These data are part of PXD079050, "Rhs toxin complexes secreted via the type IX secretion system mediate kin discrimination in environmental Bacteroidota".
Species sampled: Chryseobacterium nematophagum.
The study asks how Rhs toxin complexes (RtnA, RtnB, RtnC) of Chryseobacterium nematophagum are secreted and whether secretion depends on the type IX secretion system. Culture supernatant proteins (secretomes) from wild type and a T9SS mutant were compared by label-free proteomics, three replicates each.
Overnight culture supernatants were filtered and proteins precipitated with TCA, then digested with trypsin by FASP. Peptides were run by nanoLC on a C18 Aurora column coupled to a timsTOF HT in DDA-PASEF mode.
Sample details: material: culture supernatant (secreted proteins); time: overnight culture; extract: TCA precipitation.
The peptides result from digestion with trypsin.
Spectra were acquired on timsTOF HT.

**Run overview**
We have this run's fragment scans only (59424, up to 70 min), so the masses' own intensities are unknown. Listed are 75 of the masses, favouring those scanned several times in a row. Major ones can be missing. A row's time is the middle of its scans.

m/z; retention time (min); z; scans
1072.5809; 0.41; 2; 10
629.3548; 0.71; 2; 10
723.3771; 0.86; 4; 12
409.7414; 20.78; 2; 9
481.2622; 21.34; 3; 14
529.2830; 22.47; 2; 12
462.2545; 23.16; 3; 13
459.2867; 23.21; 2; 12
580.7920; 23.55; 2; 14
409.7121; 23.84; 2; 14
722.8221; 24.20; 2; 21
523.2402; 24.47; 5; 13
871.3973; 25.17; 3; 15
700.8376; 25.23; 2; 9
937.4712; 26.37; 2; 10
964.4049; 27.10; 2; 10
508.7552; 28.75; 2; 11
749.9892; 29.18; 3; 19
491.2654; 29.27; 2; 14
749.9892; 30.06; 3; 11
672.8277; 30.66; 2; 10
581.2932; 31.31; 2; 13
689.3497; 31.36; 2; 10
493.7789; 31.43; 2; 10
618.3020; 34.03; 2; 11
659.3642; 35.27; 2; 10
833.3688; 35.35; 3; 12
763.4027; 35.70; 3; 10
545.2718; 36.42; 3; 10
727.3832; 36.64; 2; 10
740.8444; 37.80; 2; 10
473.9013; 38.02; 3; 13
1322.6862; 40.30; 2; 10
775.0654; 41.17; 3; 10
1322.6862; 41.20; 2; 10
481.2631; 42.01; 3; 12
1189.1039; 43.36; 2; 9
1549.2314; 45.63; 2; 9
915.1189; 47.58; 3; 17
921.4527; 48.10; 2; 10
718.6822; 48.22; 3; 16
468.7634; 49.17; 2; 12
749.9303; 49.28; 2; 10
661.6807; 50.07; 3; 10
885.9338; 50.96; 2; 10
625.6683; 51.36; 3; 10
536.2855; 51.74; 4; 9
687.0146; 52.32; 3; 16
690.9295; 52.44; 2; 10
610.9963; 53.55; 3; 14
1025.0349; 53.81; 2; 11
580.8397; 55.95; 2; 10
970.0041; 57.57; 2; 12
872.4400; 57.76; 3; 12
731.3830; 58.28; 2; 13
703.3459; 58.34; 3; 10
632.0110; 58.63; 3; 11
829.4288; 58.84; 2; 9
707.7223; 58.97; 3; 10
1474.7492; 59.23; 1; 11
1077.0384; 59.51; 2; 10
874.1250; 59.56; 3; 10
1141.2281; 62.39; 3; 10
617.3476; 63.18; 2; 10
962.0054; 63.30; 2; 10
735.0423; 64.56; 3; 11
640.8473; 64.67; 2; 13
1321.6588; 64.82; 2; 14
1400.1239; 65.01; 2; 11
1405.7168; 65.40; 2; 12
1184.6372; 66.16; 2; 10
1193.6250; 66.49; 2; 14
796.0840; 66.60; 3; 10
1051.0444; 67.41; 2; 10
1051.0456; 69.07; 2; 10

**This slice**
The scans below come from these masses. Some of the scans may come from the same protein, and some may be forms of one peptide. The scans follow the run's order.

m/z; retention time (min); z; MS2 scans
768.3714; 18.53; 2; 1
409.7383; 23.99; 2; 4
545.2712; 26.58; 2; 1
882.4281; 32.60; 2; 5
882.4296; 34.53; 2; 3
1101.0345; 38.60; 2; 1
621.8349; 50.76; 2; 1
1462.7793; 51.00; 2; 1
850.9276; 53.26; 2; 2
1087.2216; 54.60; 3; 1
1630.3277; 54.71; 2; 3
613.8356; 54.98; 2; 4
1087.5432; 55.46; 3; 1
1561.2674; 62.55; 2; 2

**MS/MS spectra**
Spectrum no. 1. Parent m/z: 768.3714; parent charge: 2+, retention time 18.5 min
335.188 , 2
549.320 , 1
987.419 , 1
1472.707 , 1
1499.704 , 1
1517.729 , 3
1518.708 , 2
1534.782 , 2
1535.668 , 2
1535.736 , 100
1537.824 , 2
Annotated peaks: none
Putative IDs: unknown

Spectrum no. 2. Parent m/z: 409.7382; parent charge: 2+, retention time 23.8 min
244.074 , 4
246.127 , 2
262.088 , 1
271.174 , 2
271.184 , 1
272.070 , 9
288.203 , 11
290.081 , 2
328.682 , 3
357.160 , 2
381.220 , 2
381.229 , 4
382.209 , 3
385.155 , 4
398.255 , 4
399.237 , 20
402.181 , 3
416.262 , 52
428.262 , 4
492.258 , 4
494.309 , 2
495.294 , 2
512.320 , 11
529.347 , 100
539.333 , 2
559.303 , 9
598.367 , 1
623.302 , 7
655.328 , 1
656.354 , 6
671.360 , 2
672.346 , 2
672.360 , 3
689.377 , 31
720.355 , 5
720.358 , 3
Annotated peaks: none
Putative IDs: not identified

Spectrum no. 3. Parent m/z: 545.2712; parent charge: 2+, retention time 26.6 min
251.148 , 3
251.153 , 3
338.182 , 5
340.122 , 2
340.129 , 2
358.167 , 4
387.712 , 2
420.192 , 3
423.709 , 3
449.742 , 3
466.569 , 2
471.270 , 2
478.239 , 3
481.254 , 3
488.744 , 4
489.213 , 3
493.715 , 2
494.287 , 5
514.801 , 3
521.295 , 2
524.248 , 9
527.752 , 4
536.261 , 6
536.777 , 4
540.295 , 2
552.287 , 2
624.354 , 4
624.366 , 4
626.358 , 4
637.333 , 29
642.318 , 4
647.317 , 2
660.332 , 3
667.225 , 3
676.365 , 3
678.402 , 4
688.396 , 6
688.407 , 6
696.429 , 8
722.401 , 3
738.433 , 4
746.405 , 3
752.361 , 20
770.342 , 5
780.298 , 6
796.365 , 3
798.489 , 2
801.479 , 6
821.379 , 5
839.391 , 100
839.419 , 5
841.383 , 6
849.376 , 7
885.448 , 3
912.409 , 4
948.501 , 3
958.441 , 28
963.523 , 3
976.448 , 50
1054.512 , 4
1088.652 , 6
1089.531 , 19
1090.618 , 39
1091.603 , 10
Annotated peaks:
  524.25 y4+
  637.33 y5+ +L
  752.36 y6+ +D
  839.39 y7+ +S
  420.19 y7++
  976.45 y8+ +H
  251.15 b2+ +LH
  338.18 b3+ +S
  821.38 y7-H2O+
  958.44 y8-H2O+
  536.26 prec-H2O++
  1089.53 prec+
Putative IDs: {"LHSDLSFDR": "99%"}

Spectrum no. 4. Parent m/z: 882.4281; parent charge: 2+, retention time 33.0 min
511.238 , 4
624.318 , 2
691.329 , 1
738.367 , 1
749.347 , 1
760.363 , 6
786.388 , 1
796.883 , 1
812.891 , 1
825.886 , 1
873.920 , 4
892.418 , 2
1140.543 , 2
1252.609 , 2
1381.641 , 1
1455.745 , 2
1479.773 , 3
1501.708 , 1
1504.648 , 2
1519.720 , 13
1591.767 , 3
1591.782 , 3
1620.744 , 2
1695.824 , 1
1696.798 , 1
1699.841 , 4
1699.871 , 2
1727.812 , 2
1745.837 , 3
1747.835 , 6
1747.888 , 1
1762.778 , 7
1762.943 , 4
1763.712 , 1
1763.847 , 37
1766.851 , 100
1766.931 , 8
Annotated peaks:
  1140.54 y9+
  1519.72 y12+ +HEI
  760.36 y12++
  825.89 y13++ +M
  511.24 b4+
  624.32 b5+ +I
  738.37 b6+ +N
  1504.65 b12+
  1501.71 y12-H2O+
  873.92 prec-NH3++
  1763.85 prec+
Putative IDs: {"LMHEINYIM(+15.99)DNNIK": "90%"}

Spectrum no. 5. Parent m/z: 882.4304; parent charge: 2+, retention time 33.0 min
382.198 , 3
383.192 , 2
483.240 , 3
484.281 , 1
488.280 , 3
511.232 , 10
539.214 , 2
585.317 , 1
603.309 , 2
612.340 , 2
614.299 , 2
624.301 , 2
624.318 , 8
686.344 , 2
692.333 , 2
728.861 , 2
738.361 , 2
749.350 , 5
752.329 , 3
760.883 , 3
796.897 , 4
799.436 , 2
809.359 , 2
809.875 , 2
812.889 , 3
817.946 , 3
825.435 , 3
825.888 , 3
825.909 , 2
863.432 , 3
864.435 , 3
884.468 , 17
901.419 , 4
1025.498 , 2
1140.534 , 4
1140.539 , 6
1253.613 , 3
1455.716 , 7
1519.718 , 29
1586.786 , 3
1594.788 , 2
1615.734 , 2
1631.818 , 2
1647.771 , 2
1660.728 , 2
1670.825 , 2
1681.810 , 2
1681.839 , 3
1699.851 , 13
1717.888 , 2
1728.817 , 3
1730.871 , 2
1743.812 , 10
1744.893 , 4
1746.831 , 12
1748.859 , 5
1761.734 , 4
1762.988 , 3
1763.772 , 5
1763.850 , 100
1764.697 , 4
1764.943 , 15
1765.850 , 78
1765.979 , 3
The same precursor as scan 4 and at about the same time. Recurring here: scan 4's b4+, b5+, b6+, y9+, y12+ and y13++.
Annotated peaks:
  488.28 y4+
  603.31 y5+ +D
  863.43 y7+ +IM(+15.99)
  1140.53 y9+ +NY
  1253.61 y10+ +I
  1519.72 y12+ +HE
  825.89 y13++ +M
  382.20 b3+ +LMH
  511.23 b4+ +E
  624.32 b5+ +I
  738.36 b6+ +N
  901.42 b7+ +Y
  809.36 b13++
  686.34 y6-CH4SO+
  1455.72 y12-CH4SO+
  483.24 a4+
  1763.85 prec+
Putative IDs: {"LMHEINYIM(+15.99)DNNIK": "99%"}

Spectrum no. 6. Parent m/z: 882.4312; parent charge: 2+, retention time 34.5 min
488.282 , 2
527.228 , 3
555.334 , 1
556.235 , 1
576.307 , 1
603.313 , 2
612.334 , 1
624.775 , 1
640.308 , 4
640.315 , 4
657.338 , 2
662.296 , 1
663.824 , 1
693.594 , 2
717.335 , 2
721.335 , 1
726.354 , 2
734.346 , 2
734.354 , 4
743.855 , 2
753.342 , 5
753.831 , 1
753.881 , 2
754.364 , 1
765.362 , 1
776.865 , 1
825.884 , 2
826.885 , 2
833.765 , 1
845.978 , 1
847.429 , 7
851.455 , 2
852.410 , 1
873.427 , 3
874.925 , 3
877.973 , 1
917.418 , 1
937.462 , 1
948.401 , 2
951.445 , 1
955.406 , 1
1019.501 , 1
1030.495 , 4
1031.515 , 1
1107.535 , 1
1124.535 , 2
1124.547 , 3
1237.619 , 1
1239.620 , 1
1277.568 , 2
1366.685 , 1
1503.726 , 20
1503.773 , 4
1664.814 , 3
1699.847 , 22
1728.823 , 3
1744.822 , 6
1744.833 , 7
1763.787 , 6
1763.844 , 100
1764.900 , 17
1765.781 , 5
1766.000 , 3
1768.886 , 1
Same precursor as scan 5, but 2 min later. A modification may sit on another residue here, which would move the fragments between the two sites. Recurring here: scan 5's y4+, y5+ and y13++.
Annotated peaks:
  488.28 y4+
  603.31 y5+ +D
  734.35 y6+ +M
  847.43 y7+ +I
  1124.54 y9+ +NY
  1237.62 y10+ +I
  1366.69 y11+ +E
  1503.73 y12+ +H
  825.88 y13++ +M(+15.99)
  527.23 b4+
  640.32 b5+ +I
  754.36 b6+ +N
  917.42 b7+ +Y
  1030.50 b8+ +I
  717.34 y6-NH3+
  1107.54 y9-NH3+
  743.86 y12-NH3++
  873.43 prec-H2O++
  1763.84 prec+
Putative IDs: {"LM(+15.99)HEINYIMDNNIK": "99%"}

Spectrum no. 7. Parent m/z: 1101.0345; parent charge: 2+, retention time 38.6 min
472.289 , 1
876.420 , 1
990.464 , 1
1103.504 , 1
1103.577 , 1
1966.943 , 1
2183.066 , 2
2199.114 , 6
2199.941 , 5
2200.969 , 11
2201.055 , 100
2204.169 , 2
Annotated peaks:
  876.42 y7+
  990.46 y8+ +N
  1966.94 y16+
  2201.06 prec+
Putative IDs: {"AYSLNEEYIKNPDEVNFR": "60%", "other": "40%"}

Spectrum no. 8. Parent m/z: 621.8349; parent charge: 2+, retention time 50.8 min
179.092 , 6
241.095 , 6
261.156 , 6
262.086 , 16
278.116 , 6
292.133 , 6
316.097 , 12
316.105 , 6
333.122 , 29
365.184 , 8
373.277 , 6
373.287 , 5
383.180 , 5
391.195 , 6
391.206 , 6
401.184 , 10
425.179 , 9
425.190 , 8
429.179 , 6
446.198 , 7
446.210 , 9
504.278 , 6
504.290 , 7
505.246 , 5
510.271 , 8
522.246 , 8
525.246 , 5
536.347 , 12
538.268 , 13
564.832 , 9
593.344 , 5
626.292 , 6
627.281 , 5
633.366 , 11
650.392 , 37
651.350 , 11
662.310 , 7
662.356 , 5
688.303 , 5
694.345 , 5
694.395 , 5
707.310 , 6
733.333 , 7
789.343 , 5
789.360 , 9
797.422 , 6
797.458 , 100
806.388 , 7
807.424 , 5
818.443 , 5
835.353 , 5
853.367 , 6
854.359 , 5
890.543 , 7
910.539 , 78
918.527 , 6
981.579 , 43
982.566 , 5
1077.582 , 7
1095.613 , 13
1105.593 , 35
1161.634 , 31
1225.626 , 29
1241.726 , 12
Annotated peaks:
  373.28 y3+ +LLK
  536.35 y4+ +Y
  650.39 y5+ +N
  797.46 y6+ +F
  910.54 y7+ +L
  981.58 y8+ +A
  1095.61 y9+ +N
  262.09 b2+ +M(+15.99)N
  333.12 b3+ +A
  446.21 b4+ +L
  707.31 b6+ +FN
  633.37 y5-NH3+
  316.10 b3-NH3+
  429.18 b4-NH3+
  806.39 b7-CH4SO+
  853.37 b7-NH3+
  391.20 NYL internal
  425.18 FNY internal
  504.28 NYLL internal
  538.27 LFNY internal
Putative IDs: {"M(+15.99)NALFNYLLK": "99%"}

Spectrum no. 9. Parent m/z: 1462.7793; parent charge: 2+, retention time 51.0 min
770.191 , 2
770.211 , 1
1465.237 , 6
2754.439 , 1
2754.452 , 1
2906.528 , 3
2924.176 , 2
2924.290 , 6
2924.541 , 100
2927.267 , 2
Annotated peaks:
  2754.44 y26+
  2924.54 prec+
Putative IDs: {"IGPGVSLGNNTVIVNSNIENSLIQENTK": "60%", "other": "40%"}

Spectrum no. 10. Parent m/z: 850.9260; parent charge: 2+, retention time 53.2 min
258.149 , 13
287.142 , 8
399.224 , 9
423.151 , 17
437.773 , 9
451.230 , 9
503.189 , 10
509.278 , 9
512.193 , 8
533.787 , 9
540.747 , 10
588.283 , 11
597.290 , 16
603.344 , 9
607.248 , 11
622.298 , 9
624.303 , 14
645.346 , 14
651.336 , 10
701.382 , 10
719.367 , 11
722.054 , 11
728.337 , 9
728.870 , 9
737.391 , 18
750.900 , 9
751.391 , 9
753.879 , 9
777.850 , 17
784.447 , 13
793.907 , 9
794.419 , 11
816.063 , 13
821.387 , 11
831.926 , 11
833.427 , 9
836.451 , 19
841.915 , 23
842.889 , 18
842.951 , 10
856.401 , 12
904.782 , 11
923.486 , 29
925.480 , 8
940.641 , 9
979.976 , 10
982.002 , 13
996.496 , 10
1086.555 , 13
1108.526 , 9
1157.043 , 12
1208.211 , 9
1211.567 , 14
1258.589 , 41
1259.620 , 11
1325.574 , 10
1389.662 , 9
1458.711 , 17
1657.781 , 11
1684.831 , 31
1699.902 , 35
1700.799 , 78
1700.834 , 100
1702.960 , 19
Annotated peaks:
  509.28 y4+
  624.30 y5+ +D
  737.39 y6+ +L
  836.45 y7+ +V
  923.49 y8+ +S
  1086.56 y9+ +Y
  1258.59 y11+ +GD
  1458.71 y13+ +SL
  719.37 y6-H2O+
  597.29 b6-H2O+
  841.92 prec-H2O++
  423.15 GDYS internal
Putative IDs: {"EISLGDYSVLDFQSK": "99%"}

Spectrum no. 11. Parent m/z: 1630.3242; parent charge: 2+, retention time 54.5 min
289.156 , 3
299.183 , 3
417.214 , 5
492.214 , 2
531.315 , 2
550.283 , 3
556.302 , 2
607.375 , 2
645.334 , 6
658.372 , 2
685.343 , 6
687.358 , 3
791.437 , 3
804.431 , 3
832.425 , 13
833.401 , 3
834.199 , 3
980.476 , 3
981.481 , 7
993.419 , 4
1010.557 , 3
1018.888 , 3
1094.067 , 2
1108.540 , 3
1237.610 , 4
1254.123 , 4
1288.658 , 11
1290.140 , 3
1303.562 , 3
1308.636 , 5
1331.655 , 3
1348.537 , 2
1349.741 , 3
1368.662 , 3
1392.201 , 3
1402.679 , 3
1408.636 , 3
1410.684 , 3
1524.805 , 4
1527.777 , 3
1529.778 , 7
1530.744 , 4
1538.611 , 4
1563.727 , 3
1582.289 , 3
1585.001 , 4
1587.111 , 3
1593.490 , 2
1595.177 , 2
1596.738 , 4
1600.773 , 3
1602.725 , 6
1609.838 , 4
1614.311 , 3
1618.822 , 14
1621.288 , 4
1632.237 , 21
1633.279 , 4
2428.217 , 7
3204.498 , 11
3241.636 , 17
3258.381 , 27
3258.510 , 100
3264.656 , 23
Annotated peaks:
  417.21 y3+ +QNR
  645.33 y5+ +DI
  833.40 y7+ +ST
  980.48 y8+ +F
  1108.54 y9+ +Q
  1618.82 y14+
  2428.22 y22+
  556.30 b5+
  685.34 b6+ +E
  832.43 b7+ +F
  1527.78 b14+
  1402.68 y12-H2O+
  1410.68 b13-H2O+
  1621.29 prec-H2O++
Putative IDs: {"TVQINEFPNNSALVNPTLAQQFSTDIQNR": "90%"}

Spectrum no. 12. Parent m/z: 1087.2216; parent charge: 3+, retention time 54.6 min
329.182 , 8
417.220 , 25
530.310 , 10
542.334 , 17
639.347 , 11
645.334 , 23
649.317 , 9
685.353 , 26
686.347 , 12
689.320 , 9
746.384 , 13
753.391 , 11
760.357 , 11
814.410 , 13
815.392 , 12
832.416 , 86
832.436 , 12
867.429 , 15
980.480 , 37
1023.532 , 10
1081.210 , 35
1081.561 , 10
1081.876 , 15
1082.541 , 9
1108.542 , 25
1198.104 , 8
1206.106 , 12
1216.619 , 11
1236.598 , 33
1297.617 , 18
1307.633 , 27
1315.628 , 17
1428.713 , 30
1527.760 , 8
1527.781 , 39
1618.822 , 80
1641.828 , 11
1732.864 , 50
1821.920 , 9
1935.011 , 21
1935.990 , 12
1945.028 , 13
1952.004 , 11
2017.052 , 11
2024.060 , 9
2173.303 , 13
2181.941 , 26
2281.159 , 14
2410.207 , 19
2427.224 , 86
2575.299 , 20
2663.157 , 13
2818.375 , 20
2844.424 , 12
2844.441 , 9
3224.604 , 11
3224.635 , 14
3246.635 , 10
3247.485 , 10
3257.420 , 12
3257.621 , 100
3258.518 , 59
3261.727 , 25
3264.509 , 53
The same neutral mass as scan 11, in a different charge state and at about the same time. Shared peaks include scan 11's b6+, b7+, b14+, y3+, y5+, y8+, y9+ and y14+.
Annotated peaks:
  417.22 y3+ +QNR
  530.31 y4+ +I
  645.33 y5+ +D
  746.38 y6+ +T
  980.48 y8+ +FS
  1108.54 y9+ +Q
  1236.60 y10+ +Q
  1307.63 y11+ +A
  1618.82 y14+ +PTL
  1732.86 y15+ +N
  1945.03 y17+ +LV
  2575.30 y23+
  2818.38 y25+ +NE
  329.18 b3+ +TVQ
  685.35 b6+ +INE
  832.42 b7+ +F
  1315.63 b12+
  1428.71 b13+ +L
  1527.78 b14+ +V
  1641.83 b15+ +N
  2024.06 b19+
  2427.22 b22+ +QQF
  1206.11 y22-NH3++
  814.41 b7-H2O+
  815.39 b7-NH3+
  1297.62 b12-H2O+
  1821.92 b17-H2O+
  1935.01 b18-H2O+
  1935.99 b18-NH3+
  2410.21 b22-NH3+
  1081.21 prec-H2O+++
  639.35 PTLAQQ internal
Putative IDs: {"TVQINEFPNNSALVNPTLAQQFSTDIQNR": "99%"}

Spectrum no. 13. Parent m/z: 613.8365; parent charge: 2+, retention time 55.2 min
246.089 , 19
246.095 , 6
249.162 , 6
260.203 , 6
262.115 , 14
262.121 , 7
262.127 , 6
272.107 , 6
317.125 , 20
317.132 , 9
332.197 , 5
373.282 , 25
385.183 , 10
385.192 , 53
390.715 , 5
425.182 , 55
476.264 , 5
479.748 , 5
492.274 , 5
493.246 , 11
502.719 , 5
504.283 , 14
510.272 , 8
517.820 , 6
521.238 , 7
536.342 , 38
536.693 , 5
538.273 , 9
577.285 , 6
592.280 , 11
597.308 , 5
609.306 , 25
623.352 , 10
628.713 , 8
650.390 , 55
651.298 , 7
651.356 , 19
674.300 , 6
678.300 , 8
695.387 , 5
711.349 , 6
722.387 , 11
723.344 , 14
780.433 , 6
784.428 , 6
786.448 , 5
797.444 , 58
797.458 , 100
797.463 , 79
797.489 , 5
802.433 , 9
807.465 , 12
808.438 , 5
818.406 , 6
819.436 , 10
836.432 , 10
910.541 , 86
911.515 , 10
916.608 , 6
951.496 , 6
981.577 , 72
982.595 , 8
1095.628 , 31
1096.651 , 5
Relative to scan 8, the neutral mass is about 16.00 Da lighter. Shared peaks include that scan's y3+, y4+, y5+, y6+, y7+, y8+ and y9+. Shifted by that mass: scan 8's b2+ to 246.09, b3+ to 317.13.
Annotated peaks:
  373.28 y3+ +LLK
  536.34 y4+ +Y
  650.39 y5+ +N
  797.46 y6+ +F
  910.54 y7+ +L
  981.58 y8+ +A
  1095.63 y9+ +N
  246.09 b2+ +MN
  317.13 b3+ +A
  577.29 b5+ +LF
  780.43 y6-NH3+
  390.72 y6-NH3++
  674.30 b6-NH3+
  262.12 FN internal
  332.20 ALF internal
  425.18 FNY internal
  504.28 NYLL internal
Putative IDs: {"MNALFNYLLK": "99%"}

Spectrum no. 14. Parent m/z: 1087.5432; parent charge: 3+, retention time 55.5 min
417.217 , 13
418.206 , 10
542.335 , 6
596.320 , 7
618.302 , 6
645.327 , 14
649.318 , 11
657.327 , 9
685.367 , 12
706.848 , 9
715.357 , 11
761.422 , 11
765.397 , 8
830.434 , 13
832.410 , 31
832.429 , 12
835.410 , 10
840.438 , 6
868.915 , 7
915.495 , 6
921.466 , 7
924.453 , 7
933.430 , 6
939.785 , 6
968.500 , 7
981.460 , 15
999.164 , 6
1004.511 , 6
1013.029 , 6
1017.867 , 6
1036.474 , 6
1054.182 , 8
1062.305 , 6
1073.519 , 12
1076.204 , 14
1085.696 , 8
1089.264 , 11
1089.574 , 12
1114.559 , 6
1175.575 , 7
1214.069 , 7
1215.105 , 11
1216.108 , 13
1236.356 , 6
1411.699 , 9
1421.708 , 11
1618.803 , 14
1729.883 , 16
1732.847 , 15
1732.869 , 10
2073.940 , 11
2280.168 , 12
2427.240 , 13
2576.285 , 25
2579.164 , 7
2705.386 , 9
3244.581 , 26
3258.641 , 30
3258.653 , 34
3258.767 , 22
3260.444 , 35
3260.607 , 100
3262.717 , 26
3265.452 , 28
Annotated peaks:
  417.22 y3+ +QNR
  645.33 y5+ +DI
  1618.80 y14+
  1732.87 y15+ +N
  1215.11 y22++
  2576.29 y23+ +F
  832.43 b7+
  1411.70 b13-H2O+
  3260.61 prec+
Putative IDs: {"TVQINEFPNN(+0.98)SALVNPTLAQQFSTDIQNR": "10%", "TVQINEFPN(+0.98)NSALVNPTLAQQFSTDIQNR": "10%", "TVQINEFPNNSALVNPTLAQQFSTDIQNR(+0.98)": "10%", "other": "70%"}
The fragments leave the site open.

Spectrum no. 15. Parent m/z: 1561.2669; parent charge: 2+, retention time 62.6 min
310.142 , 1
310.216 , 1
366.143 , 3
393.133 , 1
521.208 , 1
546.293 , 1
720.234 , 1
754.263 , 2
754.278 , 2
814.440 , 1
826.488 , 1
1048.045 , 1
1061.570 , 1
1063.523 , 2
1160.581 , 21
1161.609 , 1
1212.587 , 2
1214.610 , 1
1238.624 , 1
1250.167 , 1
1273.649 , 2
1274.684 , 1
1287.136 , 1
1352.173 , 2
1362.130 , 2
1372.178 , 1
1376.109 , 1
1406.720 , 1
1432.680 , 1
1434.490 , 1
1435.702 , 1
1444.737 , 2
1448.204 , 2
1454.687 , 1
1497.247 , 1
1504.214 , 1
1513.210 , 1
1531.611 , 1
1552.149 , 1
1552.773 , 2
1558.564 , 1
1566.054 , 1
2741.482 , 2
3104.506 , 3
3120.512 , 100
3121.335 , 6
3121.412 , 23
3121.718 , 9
Annotated peaks:
  546.29 y5+
  1063.52 y9+
  1160.58 y10+ +P
  1273.65 y11+ +I
  754.28 b6+
  1552.77 prec-NH3++
Putative IDs: {"EAM(+15.99)NEYPASAVIENSLIIPPC(+57.02)FIGENVK": "60%", "other": "40%"}

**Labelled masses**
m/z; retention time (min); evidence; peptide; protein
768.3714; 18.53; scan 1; unknown; -
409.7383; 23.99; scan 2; unknown; -
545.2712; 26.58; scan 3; LHSDLSFDR; Lipopolysaccharide-assembly (A0A3M7LD26)
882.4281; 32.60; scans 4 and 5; LMHEINYIM(+15.99)DNNIK; Nucleotidyltransferase (A0A3M7LEE5)
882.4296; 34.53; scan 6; LM(+15.99)HEINYIMDNNIK; Nucleotidyltransferase (A0A3M7LEE5)
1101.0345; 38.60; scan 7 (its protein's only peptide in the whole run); AYSLNEEYIKNPDEVNFR (uncertain); WbqC family protein (A0A3M7L9A8), if the peptide is right (rests on one peptide)
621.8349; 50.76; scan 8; M(+15.99)NALFNYLLK; paaI
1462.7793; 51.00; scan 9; IGPGVSLGNNTVIVNSNIENSLIQENTK (uncertain); Nucleotidyltransferase (A0A3M7LEE5), if the peptide is right
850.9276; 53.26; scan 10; EISLGDYSVLDFQSK; Nucleotidyltransferase (A0A3M7LEE5)
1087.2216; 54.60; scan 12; TVQINEFPNNSALVNPTLAQQFSTDIQNR; Lipopolysaccharide-assembly (A0A3M7LD26)
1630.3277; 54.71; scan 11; TVQINEFPNNSALVNPTLAQQFSTDIQNR; Lipopolysaccharide-assembly (A0A3M7LD26)
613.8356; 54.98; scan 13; MNALFNYLLK; paaI
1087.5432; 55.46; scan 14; TVQINEFPNN(+0.98)SALVNPTLAQQFSTDIQNR (only a guess); Lipopolysaccharide-assembly (A0A3M7LD26), if the peptide is right
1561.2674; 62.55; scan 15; EAM(+15.99)NEYPASAVIENSLIIPPC(+57.02)FIGENVK (uncertain); Nucleotidyltransferase (A0A3M7LEE5), if the peptide is right

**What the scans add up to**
- Scans 3, 11 and 12: 2 peptides of Lipopolysaccharide-assembly (D1632_01320, A0A3M7LD26). These scans cover residues 41-69 and 133-141 of its 182 residues. Scan 14 may belong here too.
- Scans 4, 5, 6 and 10: 2 peptides of Nucleotidyltransferase (D1632_04440, A0A3M7LEE5). These scans cover residues 177-190 and 324-338 of its 338 residues. Scans 9 and 15 may belong here too.